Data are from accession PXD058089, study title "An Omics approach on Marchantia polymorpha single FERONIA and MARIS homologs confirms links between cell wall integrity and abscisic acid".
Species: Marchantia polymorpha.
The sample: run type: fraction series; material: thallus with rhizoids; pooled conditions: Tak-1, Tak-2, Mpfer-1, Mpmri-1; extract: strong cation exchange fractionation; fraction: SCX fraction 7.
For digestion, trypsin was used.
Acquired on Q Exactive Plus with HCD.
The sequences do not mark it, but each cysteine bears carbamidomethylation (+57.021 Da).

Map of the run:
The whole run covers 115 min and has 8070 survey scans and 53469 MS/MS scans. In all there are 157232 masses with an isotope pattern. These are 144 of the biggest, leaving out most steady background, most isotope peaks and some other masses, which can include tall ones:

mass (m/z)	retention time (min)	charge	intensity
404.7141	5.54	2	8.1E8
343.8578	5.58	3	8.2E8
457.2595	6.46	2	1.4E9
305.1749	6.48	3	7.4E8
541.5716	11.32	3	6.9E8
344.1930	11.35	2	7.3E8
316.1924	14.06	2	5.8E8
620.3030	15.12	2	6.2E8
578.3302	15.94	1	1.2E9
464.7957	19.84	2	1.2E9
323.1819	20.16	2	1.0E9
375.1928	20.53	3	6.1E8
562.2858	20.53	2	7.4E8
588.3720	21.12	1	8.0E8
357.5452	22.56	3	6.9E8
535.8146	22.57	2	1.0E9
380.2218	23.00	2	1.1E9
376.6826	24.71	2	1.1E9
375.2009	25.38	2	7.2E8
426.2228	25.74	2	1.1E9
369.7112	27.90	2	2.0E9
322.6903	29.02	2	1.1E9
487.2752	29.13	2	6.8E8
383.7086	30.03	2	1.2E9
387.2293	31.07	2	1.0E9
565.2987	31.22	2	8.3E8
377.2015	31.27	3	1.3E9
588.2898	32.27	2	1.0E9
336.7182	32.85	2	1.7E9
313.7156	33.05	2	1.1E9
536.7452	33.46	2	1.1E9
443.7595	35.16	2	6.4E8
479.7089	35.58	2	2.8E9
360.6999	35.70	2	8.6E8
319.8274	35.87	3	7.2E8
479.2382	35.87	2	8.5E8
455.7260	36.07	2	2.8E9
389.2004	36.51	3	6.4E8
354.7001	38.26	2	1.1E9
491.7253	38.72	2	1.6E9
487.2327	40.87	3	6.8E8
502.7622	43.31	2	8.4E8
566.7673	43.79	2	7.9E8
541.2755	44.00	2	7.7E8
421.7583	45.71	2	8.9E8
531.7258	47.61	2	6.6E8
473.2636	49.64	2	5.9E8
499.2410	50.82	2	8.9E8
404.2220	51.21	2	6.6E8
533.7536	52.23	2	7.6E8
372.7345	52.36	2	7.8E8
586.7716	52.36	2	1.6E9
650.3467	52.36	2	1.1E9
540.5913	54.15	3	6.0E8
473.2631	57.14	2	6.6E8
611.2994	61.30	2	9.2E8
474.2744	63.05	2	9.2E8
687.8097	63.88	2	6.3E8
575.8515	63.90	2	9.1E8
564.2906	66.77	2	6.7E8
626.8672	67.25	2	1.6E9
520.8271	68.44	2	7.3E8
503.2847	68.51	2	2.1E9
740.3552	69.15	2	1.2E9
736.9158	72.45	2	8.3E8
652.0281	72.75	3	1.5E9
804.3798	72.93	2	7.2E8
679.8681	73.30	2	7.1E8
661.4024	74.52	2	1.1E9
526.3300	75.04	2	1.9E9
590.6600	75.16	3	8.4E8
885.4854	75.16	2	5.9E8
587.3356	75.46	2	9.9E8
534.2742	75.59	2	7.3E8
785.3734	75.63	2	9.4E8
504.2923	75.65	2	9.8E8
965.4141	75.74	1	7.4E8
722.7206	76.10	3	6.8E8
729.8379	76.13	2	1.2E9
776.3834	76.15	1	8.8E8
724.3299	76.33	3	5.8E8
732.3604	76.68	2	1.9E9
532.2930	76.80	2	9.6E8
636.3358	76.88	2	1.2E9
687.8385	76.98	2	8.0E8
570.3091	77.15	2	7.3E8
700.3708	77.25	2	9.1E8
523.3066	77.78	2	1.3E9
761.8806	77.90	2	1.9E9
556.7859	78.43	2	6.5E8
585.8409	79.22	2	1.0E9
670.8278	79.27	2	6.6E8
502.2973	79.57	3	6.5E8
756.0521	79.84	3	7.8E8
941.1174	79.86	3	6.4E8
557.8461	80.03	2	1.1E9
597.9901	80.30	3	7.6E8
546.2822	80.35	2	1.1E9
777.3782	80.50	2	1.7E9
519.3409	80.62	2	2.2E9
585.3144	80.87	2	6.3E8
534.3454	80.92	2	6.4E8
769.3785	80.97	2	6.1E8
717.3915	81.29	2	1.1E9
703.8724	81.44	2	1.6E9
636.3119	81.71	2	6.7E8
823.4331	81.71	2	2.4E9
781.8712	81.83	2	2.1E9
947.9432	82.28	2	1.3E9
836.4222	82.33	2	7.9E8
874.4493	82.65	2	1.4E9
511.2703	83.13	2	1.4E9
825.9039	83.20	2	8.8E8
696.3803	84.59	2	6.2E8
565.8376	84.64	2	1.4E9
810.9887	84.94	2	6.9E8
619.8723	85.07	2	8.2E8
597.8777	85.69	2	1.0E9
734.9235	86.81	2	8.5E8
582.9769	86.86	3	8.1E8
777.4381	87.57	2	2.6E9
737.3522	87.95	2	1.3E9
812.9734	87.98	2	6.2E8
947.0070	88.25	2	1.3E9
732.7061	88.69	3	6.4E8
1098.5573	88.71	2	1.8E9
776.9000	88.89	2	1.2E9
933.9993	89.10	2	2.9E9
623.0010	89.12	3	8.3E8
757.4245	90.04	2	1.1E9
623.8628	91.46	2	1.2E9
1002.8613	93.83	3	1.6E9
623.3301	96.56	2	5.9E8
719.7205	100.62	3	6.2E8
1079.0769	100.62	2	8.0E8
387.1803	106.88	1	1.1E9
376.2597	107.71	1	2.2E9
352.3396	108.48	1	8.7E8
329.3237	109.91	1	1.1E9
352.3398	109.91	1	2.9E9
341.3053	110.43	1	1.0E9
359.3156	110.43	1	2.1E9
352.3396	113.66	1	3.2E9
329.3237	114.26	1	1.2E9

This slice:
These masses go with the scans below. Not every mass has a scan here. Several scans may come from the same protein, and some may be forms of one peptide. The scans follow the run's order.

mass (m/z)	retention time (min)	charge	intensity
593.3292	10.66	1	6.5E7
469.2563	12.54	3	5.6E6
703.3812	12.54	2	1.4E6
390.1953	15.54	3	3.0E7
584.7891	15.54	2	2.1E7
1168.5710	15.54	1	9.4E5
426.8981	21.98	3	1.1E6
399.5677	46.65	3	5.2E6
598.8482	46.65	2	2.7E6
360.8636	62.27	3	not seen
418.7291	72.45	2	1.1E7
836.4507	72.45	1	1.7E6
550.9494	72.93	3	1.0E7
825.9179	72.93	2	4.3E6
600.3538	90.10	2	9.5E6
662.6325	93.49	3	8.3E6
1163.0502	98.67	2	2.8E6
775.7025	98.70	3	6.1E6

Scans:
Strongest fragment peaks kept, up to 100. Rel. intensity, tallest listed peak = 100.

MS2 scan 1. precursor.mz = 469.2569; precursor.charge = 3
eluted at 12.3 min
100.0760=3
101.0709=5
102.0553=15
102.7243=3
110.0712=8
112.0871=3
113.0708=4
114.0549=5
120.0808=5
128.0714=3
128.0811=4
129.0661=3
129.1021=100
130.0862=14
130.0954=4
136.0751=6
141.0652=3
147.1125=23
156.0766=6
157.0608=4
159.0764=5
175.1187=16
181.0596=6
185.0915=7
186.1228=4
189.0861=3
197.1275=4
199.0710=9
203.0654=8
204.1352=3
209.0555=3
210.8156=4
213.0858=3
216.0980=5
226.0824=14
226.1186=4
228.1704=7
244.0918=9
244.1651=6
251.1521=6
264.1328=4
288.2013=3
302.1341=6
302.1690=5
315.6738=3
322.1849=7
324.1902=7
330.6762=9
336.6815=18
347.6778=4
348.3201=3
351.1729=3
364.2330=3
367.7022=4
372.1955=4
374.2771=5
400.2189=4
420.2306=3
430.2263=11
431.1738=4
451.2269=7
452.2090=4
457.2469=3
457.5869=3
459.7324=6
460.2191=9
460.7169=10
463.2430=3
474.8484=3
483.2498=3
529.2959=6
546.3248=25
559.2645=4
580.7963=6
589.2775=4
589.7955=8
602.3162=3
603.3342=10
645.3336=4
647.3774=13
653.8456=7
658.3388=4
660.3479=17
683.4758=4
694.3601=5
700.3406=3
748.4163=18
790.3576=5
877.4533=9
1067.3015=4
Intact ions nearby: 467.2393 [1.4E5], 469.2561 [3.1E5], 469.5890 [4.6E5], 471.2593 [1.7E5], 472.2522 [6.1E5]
Ions assigned:
102.0553	immonium E
129.1021	y1-18
130.0862	y1-17
147.1125	y1
228.1704	b2
302.1341	SDV internal
315.6738	y6-17^2
324.1902	y6^2
374.2771	y3
400.2189	GDKV internal
430.2263	b4
431.1738	SDVE internal
529.2959	b5
546.3248	y5
580.7963	b11^2
589.7955	y11^2
645.3336	y12-17^2
647.3774	y6
653.8456	y12^2
658.3388	b6
748.4163	y7
877.4533	y8
Leading candidate: VKSDVETTGDKVK
Probability: 99%
Also possible: none close
Protein: Uncharacterized protein (Mp_4g15740, A0AAF6BAA5)

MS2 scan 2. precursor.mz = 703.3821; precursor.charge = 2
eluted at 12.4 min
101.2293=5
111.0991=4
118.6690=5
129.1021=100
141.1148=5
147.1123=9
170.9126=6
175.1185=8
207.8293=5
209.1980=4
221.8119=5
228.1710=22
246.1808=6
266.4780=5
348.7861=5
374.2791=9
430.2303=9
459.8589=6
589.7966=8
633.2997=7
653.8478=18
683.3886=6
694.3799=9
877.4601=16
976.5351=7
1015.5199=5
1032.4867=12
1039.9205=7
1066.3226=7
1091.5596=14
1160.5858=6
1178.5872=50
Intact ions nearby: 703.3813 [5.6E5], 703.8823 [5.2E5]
Same neutral mass as scan 1, in a different charge state and at about the same time. The peaks in common include that scan's b2, b4, y1, y3, y8, y11^2 and y12^2.
Ions assigned:
129.1021	y1-18
147.1123	y1
228.1710	b2
246.1808	y2
374.2791	y3
430.2303	b4
589.7966	y11^2
653.8478	y12^2
694.3799	precursor-18^2
877.4601	y8
976.5351	y9
1032.4867	b10
1091.5596	y10
1160.5858	b11
1178.5872	y11
Leading candidate: VKSDVETTGDKVK
Probability: 99%
Also possible: none close
Protein: Uncharacterized protein (Mp_4g15740, A0AAF6BAA5)

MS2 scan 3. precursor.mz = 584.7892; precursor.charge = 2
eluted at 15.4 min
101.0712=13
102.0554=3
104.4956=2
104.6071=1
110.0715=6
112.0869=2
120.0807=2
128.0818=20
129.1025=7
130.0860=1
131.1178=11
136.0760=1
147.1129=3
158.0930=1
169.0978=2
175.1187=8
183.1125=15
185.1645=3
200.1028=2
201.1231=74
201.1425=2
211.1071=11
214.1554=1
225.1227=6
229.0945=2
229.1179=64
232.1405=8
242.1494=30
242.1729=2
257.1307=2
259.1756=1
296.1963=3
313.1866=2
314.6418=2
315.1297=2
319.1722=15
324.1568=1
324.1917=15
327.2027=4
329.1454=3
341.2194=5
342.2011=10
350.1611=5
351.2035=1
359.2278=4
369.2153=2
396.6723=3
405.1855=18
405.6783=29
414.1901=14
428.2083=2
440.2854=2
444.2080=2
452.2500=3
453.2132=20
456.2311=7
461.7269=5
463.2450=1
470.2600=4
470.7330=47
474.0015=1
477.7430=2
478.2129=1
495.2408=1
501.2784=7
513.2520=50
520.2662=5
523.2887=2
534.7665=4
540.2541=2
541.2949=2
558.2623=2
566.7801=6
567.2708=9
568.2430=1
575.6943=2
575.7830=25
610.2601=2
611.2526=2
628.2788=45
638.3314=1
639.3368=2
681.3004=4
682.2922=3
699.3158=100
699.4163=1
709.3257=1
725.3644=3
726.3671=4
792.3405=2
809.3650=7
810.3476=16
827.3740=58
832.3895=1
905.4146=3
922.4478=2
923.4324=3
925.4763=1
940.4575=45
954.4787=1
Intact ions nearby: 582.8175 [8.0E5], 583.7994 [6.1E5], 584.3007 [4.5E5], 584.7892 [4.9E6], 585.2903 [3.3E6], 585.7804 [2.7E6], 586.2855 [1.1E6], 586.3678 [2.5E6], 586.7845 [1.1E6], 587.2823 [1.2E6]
Ions assigned:
101.0712	immonium Q
102.0554	a1
110.0715	immonium H
112.0869	immonium R-17
158.0930	y1-17
175.1187	y1
200.1028	QA internal
201.1231	a2
211.1071	b2-18
214.1554	LQ-28 internal
229.1179	b2
232.1405	y2
242.1494	LQ internal
257.1307	y5^2
313.1866	LQA internal
314.6418	y6^2
315.1297	QAD internal
319.1722	y3
324.1917	b3-18
341.2194	VLQ internal
342.2011	b3
350.1611	y7^2
405.1855	y8-18^2
405.6783	y8-17^2
414.1901	y8^2
452.2500	b4-18
456.2311	y4
461.7269	y9-18^2
470.2600	b4
470.7330	y9^2
495.2408	y5-18
513.2520	y5
520.2662	y10^2
523.2887	b5-18
541.2949	b5
575.7830	precursor-18^2
611.2526	y6-17
628.2788	y6
681.3004	y7-18
682.2922	y7-17
699.3158	y7
809.3650	y8-18
810.3476	y8-17
827.3740	y8
832.3895	b8-18
922.4478	y9-18
923.4324	y9-17
940.4575	y9
Leading candidate: EVLQADGHSGR
Probability: 99%
Also possible: none close
Protein: beta-aspartyl-peptidase (AXG93_1474s1070, A0A176WBQ3)

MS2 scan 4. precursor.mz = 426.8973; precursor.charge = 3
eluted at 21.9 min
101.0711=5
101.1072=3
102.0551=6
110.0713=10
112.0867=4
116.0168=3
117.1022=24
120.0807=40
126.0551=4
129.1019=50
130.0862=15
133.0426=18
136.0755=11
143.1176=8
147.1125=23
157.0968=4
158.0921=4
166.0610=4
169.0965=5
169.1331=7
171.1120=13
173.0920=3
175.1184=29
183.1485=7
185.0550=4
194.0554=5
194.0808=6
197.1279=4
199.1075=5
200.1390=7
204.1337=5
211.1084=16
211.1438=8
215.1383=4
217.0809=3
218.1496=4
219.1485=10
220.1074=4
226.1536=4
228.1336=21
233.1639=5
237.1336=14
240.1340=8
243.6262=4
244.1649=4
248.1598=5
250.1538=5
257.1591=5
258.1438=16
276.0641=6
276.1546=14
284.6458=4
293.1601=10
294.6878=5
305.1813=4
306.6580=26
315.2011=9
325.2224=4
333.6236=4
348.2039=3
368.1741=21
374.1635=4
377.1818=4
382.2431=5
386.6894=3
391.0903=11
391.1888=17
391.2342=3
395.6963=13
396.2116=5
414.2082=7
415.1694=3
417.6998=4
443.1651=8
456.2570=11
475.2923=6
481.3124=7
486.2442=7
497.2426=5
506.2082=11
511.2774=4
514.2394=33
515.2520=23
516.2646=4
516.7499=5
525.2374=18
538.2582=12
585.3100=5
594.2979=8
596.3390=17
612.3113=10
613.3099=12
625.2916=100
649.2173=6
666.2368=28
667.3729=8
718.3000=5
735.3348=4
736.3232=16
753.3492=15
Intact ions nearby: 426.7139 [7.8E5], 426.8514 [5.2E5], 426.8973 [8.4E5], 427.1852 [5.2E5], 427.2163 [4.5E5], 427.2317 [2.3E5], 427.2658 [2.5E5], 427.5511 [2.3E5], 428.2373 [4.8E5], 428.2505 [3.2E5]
Ions assigned:
101.1072	a1
110.0713	immonium H
129.1019	y1-18
130.0862	y1-17
147.1125	y1
204.1337	y2
226.1536	b2
306.6580	y6^2
325.2224	b3
382.2431	b4
414.2082	y4
481.3124	b5
497.2426	y5-18
515.2520	y5
594.2979	y6-18
596.3390	b6
612.3113	y6
667.3729	b7
Leading candidate: KPVGVDAPTGH[Oxidation]GK
Probability: 75%
Also possible: none close
Protein: CASP-like protein (AXG93_3786s1070, A0A176VZH5), if the peptide is right

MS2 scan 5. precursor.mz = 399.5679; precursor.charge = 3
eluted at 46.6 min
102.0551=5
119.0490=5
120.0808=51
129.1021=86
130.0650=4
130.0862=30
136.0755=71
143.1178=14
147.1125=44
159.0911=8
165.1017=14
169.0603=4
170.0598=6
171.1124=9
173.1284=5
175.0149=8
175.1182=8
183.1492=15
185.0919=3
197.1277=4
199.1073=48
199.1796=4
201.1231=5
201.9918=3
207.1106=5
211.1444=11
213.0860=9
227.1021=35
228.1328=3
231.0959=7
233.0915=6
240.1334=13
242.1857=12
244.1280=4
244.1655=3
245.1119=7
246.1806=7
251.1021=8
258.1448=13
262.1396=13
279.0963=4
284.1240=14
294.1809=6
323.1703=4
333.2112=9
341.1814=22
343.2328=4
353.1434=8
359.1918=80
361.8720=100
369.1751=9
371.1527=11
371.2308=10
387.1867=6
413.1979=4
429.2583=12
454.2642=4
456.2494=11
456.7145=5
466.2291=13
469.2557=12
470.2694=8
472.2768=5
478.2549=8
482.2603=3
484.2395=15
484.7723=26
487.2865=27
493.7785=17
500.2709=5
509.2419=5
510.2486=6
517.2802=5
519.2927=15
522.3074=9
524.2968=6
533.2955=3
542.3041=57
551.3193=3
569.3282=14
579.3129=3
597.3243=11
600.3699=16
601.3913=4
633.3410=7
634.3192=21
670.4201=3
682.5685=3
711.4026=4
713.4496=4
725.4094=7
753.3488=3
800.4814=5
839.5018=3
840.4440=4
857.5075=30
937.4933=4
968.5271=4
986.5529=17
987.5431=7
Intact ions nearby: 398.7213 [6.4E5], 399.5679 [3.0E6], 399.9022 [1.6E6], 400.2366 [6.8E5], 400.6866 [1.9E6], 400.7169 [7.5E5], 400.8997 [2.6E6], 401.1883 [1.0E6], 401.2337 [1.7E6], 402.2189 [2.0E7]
Ions assigned:
102.0551	immonium E
129.1021	y1-18
130.0862	y1-17
147.1125	y1
183.1492	a2
211.1444	b2
240.1334	GSL-18 internal
244.1280	y2-18
245.1119	y2-17
258.1448	GSL internal
262.1396	y2
284.1240	PEG internal
341.1814	y3-18
359.1918	y3
361.8720	y10^3
371.1527	PEGS internal
371.2308	GSLL internal
387.1867	EGSL internal
429.2583	y8^2
454.2642	LKPD internal
466.2291	b5-18
484.2395	b5
484.7723	y9-18^2
487.2865	y4
493.7785	y9^2
517.2802	b10-17^2
533.2955	y10-18^2
542.3041	y10^2
569.3282	a6
579.3129	b6-18
597.3243	b6
600.3699	y5
713.4496	y6
800.4814	y7
839.5018	y8-18
857.5075	y8
986.5529	y9
Leading candidate: LPEGSLLKPDK
Probability: 99%
Also possible: none close
Protein: Uncharacterized protein (Mp_4g15740, A0AAF6BAA5)

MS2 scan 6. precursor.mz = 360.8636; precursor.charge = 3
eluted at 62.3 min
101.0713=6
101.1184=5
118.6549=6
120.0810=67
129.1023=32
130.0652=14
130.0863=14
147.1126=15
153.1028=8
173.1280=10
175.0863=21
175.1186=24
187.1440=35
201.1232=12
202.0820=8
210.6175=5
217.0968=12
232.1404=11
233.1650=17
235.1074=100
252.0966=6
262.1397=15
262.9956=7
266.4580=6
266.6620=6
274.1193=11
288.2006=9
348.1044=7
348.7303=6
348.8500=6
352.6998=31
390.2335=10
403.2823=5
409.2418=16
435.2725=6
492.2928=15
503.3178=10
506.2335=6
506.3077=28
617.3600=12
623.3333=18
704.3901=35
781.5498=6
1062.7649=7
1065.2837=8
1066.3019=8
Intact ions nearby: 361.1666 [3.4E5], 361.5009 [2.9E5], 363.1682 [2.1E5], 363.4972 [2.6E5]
Ions assigned:
120.0810	immonium F
129.1023	y1-18
130.0863	y1-17
147.1126	y1
173.1280	LS-28 internal
201.1232	LS internal
202.0820	SN internal
235.1074	a2
262.1397	y2
352.6998	y6^2
390.2335	y3
409.2418	y7^2
503.3178	y4
617.3600	y5
704.3901	y6
Leading candidate: DFLSNLKDK via the M+1 peak
Probability: 99%
Also possible: none close
Protein: Uncharacterized protein (Mp_4g15740, A0AAF6BAA5)

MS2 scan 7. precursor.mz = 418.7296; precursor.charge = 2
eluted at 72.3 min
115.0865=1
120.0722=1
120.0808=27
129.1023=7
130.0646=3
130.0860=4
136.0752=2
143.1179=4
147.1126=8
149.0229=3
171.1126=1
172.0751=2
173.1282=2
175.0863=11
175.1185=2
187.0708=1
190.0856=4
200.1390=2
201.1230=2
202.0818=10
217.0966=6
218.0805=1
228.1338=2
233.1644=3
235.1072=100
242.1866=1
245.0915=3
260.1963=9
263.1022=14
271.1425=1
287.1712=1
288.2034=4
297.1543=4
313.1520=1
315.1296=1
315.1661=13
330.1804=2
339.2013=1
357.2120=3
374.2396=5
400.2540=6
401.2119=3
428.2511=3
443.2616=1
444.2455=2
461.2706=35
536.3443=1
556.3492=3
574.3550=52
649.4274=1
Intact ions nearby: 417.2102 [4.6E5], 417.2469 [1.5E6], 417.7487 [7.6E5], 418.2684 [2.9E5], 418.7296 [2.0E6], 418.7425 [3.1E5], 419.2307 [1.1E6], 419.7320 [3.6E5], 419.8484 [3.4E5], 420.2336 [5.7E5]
Ions assigned:
120.0808	immonium F
129.1023	y1-18
130.0860	y1-17
147.1126	y1
173.1282	LS-28 internal
200.1390	NL-28 internal
201.1230	LS internal
202.0818	SN internal
228.1338	NL internal
235.1072	a2
242.1866	y2-18
245.0915	b2-18
260.1963	y2
263.1022	b2
297.1543	LSN-18 internal
315.1661	LSN internal
357.2120	y3-17
374.2396	y3
428.2511	LSNL internal
443.2616	y4-18
444.2455	y4-17
461.2706	y4
556.3492	y5-18
574.3550	y5
Leading candidate: DFLSNLK
Probability: 99%
Also possible: none close
Protein: Uncharacterized protein (Mp_4g15740, A0AAF6BAA5)

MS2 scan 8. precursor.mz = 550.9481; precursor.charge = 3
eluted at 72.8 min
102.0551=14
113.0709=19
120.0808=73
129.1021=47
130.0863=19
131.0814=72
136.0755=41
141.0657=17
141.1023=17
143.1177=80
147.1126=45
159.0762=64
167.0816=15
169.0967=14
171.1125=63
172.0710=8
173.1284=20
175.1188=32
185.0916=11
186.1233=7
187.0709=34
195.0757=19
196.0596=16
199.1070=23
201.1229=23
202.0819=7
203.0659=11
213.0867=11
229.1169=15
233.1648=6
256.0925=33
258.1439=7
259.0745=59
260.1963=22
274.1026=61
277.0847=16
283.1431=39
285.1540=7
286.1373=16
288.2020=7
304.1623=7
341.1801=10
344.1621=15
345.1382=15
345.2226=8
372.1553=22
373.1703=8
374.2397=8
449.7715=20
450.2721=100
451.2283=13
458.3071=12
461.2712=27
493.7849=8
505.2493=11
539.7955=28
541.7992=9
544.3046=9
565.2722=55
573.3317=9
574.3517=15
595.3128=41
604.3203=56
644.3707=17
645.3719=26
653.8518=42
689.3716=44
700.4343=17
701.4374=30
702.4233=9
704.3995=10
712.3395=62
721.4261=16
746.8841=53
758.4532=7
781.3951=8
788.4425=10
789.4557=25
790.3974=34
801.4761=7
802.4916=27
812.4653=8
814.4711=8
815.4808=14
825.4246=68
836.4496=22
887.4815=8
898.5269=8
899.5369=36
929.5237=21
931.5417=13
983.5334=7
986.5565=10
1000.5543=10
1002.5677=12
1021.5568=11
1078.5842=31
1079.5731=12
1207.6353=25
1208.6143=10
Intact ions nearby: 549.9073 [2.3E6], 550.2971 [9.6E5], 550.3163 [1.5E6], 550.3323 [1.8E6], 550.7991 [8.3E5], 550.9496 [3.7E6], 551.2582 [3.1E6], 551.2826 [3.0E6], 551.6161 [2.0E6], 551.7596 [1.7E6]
Relative to scan 7, this peptide measures about 814.38 Da heavier. Shared peaks include that scan's y1, y2, y3, y4 and y5.
Ions assigned:
102.0551	immonium E
120.0808	immonium F
129.1021	y1-18
130.0863	y1-17
131.0814	a2
141.0657	b2-18
147.1126	y1
159.0762	b2
256.0925	b3-18
260.1963	y2
274.1026	b3
286.1373	DAV internal
345.1382	b4
373.1703	SDAV internal
374.2397	y3
461.2712	y4
539.7955	y10^2
574.3517	y5
595.3128	y11-18^2
604.3203	y11^2
653.8518	y12^2
689.3716	y13^2
704.3995	y6-17
721.4261	y6
746.8841	y14^2
781.3951	y15-18^2
790.3974	y15^2
836.4496	y7
1021.5568	y9
1078.5842	y10
1207.6353	y11
Leading candidate: ASDAVEGGKDFLSNLK
Probability: 99%
Also possible: none close
Protein: Uncharacterized protein (Mp_4g15740, A0AAF6BAA5)

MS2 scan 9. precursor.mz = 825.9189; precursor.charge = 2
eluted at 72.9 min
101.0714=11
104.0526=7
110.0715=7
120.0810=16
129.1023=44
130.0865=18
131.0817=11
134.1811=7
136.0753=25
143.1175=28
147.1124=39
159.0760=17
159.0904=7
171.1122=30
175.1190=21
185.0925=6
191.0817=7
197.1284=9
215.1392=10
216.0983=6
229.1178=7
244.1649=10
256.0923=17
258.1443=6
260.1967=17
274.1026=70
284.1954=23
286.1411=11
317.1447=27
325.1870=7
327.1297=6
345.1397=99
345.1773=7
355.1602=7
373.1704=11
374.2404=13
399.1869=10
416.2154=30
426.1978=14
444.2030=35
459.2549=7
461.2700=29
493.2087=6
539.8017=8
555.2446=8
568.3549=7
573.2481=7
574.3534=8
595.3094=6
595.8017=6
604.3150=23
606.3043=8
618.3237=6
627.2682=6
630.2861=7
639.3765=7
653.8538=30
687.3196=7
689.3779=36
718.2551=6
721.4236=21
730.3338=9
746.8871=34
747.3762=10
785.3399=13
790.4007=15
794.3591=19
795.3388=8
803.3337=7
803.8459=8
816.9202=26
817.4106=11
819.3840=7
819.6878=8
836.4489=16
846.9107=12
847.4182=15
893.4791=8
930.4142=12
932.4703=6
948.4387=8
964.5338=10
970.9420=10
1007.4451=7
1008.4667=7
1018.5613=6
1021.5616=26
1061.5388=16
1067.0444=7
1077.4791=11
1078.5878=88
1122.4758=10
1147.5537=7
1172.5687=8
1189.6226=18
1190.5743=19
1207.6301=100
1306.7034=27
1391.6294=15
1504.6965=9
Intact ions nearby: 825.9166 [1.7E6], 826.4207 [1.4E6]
The same neutral mass as scan 8, in a different charge state and at about the same time. Shared peaks include scan 8's y10, y10^2, y11, y11^2, y12^2, y13^2, y14^2 and y15^2.
Ions assigned:
120.0810	immonium F
129.1023	y1-18
130.0865	y1-17
131.0817	a2
143.1175	AV-28 internal
147.1124	y1
159.0760	b2
171.1122	AV internal
229.1178	VE internal
256.0923	b3-18
260.1967	y2
274.1026	b3
286.1411	DAV internal
317.1447	a4
327.1297	b4-18
345.1397	b4
373.1704	SDAV internal
374.2404	y3
399.1869	b9-18^2
416.2154	a5
426.1978	b5-18
444.2030	b5
461.2700	y4
539.8017	y10^2
555.2446	b6-18
573.2481	b6
574.3534	y5
595.3094	y11-18^2
595.8017	y11-17^2
604.3150	y11^2
653.8538	y12^2
687.3196	b14-18^2
689.3779	y13^2
721.4236	y6
746.8871	y14^2
790.4007	y15^2
816.9202	precursor-18^2
817.4106	precursor-17^2
836.4489	y7
930.4142	b10
964.5338	y8
1021.5616	y9
1077.4791	b11
1078.5878	y10
1172.5687	b12-18
1189.6226	y11-18
1190.5743	b12
1207.6301	y11
1306.7034	y12
1391.6294	b14
Leading candidate: ASDAVEGGKDFLSNLK
Probability: 99%
Also possible: none close
Protein: Uncharacterized protein (Mp_4g15740, A0AAF6BAA5)

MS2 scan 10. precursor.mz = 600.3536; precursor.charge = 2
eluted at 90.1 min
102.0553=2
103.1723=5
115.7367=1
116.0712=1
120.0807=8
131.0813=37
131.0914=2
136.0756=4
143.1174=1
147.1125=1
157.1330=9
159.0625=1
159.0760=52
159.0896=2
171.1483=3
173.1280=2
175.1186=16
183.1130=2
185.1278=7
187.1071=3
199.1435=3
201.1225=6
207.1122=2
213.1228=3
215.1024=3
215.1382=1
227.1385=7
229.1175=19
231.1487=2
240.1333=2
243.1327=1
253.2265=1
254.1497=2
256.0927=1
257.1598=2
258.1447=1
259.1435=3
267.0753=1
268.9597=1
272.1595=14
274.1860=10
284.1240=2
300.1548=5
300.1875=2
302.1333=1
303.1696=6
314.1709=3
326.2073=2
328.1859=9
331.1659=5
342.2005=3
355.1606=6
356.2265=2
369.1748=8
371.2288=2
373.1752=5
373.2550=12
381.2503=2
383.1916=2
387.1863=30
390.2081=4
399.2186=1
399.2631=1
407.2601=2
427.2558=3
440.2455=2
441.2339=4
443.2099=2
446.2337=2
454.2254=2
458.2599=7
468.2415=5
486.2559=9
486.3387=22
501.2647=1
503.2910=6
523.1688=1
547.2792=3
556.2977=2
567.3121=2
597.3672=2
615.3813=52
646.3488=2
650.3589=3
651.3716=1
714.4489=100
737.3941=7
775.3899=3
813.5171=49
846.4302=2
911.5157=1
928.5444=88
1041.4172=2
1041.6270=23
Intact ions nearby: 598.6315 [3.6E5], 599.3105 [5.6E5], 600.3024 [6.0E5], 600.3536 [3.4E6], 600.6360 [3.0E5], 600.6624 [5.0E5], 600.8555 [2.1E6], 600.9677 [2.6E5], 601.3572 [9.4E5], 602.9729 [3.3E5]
Ions assigned:
102.0553	immonium E
131.0813	a2
159.0760	b2
171.1483	VV-28 internal
175.1186	y1
187.1071	DV-28 internal
199.1435	VV internal
201.1225	LD-28 internal
215.1024	DV internal
215.1382	EL-28 internal
229.1175	LD internal
243.1327	EL internal
254.1497	b3-18
257.1598	y2-17
272.1595	b3
274.1860	y2
300.1548	ALD internal
328.1859	LDV internal
342.2005	VEL internal
356.2265	y3-17
369.1748	b4-18
373.2550	y3
387.1863	b4
407.2601	y7^2
443.2099	DVVE internal
458.2599	a5
468.2415	b5-18
486.2559	b5
486.3387	y4
567.3121	b6-18
597.3672	y5-18
615.3813	y5
714.4489	y6
813.5171	y7
911.5157	y8-17
928.5444	y8
1041.6270	y9
Leading candidate: SALDVVELVVR
Probability: 99%
Also possible: none close
Protein: beta-aspartyl-peptidase (AXG93_1474s1070, A0A176WBQ3)
Likely co-fragmented peptide: ALELYDEDISFLTNR (3+), giving b2 185.1278, b3 314.1709, y3 390.2081, b4 427.2558, y4 503.2910, y5 650.3589, y6 737.3941

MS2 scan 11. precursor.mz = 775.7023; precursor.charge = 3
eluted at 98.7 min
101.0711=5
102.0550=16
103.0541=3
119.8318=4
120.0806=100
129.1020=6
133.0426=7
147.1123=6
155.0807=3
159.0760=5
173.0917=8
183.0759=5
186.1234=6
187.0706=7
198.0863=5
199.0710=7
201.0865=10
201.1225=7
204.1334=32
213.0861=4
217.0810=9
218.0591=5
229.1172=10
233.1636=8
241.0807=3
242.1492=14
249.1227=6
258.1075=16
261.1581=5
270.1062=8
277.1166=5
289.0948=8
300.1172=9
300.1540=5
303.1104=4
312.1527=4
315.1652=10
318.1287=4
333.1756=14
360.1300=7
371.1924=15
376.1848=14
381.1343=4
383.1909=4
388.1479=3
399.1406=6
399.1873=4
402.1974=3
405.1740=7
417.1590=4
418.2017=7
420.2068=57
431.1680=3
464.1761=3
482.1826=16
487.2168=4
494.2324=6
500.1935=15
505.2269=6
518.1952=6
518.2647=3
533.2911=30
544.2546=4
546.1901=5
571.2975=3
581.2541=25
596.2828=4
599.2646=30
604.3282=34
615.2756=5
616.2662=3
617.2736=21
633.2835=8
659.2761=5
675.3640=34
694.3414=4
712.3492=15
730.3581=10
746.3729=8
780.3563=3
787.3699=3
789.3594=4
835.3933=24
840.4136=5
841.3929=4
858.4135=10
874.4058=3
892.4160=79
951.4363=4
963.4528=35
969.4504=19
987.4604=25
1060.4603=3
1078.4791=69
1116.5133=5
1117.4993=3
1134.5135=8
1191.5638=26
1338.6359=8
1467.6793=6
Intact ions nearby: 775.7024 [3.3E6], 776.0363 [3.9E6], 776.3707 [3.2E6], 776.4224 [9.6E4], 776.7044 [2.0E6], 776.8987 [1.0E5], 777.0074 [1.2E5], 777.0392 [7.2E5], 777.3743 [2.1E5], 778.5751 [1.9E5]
Ions assigned:
101.0711	immonium Q
102.0550	a1
120.0806	immonium F
129.1020	y1-18
133.0426	immonium C(cam)
147.1123	y1
159.0760	AS internal
173.0917	a2
183.0759	b2-18
186.1234	y2-18
187.0706	DA internal
199.0710	SE-18 internal
201.0865	b2
201.1225	TV internal
204.1334	y2
217.0810	SE internal
218.0591	GC internal
229.1172	LD internal
233.1636	FL-28 internal
242.1492	LQ internal
249.1227	EF-28 internal
258.1075	QE internal
261.1581	FL internal
270.1062	b3-18
277.1166	EF internal
289.0948	AGC internal
300.1172	SET-18 internal
300.1540	LDA internal
303.1104	CAA internal
315.1652	y3-18
318.1287	SET internal
333.1756	y3
360.1300	AGCA internal
371.1924	LQE internal
376.1848	FLD internal
402.1974	y4-18
405.1740	QEF internal
417.1590	b4
418.2017	y8^2
420.2068	y4
500.1935	b5-18
505.2269	EFLD internal
533.2911	y5
596.2828	y12^2
599.2646	b6-18
604.3282	y6
617.2736	b6
675.3640	y7
712.3492	b7-18
730.3581	b7
789.3594	y15-18^2
835.3933	y8
840.4136	b8-18
841.3929	b8-17
858.4135	b8
874.4058	y9-18
892.4160	y9
963.4528	y10
969.4504	b9-18
987.4604	b9
1060.4603	y11-18
1078.4791	y11
1116.5133	b10-18
1117.4993	b10-17
1191.5638	y12
1338.6359	y13
1467.6793	y14
Leading candidate: EASETVLQEFLDAGCAALSEGK
Probability: 99%
Also possible: none close
Protein: beta-aspartyl-peptidase (AXG93_1474s1070, A0A176WBQ3)

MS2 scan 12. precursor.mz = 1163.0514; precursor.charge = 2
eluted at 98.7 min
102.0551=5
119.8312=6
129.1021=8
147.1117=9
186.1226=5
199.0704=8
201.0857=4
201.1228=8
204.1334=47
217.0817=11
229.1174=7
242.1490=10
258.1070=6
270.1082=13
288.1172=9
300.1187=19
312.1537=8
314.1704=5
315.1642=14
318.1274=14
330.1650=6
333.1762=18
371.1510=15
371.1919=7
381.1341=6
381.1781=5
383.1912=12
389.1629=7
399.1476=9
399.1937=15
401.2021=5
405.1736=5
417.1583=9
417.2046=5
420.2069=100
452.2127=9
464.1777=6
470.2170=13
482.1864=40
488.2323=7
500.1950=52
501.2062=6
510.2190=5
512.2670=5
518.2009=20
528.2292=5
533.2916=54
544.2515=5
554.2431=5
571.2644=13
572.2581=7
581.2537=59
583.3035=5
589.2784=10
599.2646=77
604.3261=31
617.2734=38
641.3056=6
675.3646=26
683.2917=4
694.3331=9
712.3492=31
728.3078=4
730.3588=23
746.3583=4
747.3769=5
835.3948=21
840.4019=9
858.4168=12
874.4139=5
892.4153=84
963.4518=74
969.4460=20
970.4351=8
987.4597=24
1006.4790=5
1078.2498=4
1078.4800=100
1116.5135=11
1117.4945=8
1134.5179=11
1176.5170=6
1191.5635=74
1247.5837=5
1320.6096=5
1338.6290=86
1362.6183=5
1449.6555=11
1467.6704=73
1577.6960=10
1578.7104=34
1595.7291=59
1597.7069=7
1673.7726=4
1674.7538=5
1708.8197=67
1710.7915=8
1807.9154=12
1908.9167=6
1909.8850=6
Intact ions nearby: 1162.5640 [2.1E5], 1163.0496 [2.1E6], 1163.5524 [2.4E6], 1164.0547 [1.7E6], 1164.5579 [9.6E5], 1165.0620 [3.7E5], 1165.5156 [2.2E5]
Same neutral mass as scan 11, in a different charge state and at about the same time. Recurring here: that scan's y7, y8, y9, y10, y11, y12, y13 and y14.
Ions assigned:
102.0551	a1
129.1021	y1-18
147.1117	y1
186.1226	y2-18
199.0704	SE-18 internal
201.0857	b2
201.1228	TV internal
204.1334	y2
217.0817	SE internal
229.1174	LD internal
242.1490	LQ internal
258.1070	QE internal
270.1082	b3-18
288.1172	b3
300.1187	SET-18 internal
312.1537	ETV-18 internal
315.1642	y3-18
318.1274	SET internal
330.1650	ETV internal
333.1762	y3
371.1919	LQE internal
389.1629	a4
399.1476	b4-18
401.2021	ALSE internal
405.1736	QEF internal
417.1583	b4
420.2069	y4
500.1950	b5-18
518.2009	b5
533.2916	y5
589.2784	a6
599.2646	b6-18
604.3261	y6
617.2734	b6
675.3646	y7
712.3492	b7-18
730.3588	b7
835.3948	y8
840.4019	b8-18
858.4168	b8
874.4139	y9-18
892.4153	y9
963.4518	y10
969.4460	b9-18
970.4351	b9-17
987.4597	b9
1078.4800	y11
1116.5135	b10-18
1117.4945	b10-17
1134.5179	b10
1191.5635	y12
1320.6096	y13-18
1338.6290	y13
1449.6555	y14-18
1467.6704	y14
1578.7104	y15-17
1595.7291	y15
1708.8197	y16
1908.9167	y18
Leading candidate: EASETVLQEFLDAGCAALSEGK
Probability: 99%
Also possible: none close
Protein: beta-aspartyl-peptidase (AXG93_1474s1070, A0A176WBQ3)

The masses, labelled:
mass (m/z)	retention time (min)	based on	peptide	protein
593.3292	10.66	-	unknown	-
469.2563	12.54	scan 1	VKSDVETTGDKVK	Uncharacterized protein (A0AAF6BAA5)
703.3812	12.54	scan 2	VKSDVETTGDKVK	Uncharacterized protein (A0AAF6BAA5)
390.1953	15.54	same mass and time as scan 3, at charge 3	EVLQADGHSGR	beta-aspartyl-peptidase (A0A176WBQ3)
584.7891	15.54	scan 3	EVLQADGHSGR	beta-aspartyl-peptidase (A0A176WBQ3)
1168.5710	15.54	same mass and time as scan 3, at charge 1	EVLQADGHSGR	beta-aspartyl-peptidase (A0A176WBQ3)
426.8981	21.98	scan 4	KPVGVDAPTGH[Oxidation]GK (uncertain)	CASP-like protein (A0A176VZH5), if the peptide is right
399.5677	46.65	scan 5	LPEGSLLKPDK	Uncharacterized protein (A0AAF6BAA5)
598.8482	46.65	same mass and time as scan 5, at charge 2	LPEGSLLKPDK	Uncharacterized protein (A0AAF6BAA5)
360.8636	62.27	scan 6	DFLSNLKDK via the M+1 peak	Uncharacterized protein (A0AAF6BAA5)
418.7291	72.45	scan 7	DFLSNLK	Uncharacterized protein (A0AAF6BAA5)
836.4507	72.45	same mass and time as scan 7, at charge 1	DFLSNLK	Uncharacterized protein (A0AAF6BAA5)
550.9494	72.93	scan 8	ASDAVEGGKDFLSNLK	Uncharacterized protein (A0AAF6BAA5)
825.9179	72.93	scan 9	ASDAVEGGKDFLSNLK	Uncharacterized protein (A0AAF6BAA5)
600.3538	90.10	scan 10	SALDVVELVVR	beta-aspartyl-peptidase (A0A176WBQ3)
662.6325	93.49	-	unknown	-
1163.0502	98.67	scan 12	EASETVLQEFLDAGCAALSEGK	beta-aspartyl-peptidase (A0A176WBQ3)
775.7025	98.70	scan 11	EASETVLQEFLDAGCAALSEGK	beta-aspartyl-peptidase (A0A176WBQ3)

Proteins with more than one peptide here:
- Scans 1, 2, 5, 6, 7, 8 and 9: 5 peptides of Uncharacterized protein (Mp_4g15740, A0AAF6BAA5). These scans cover residues 128-138, 213-225 and 253-270 of its 277 residues.
- Scans 3, 10, 11 and 12: 3 peptides of beta-aspartyl-peptidase (AXG93_1474s1070, A0A176WBQ3). These scans cover residues 25-57 and 179-189 of its 387 residues.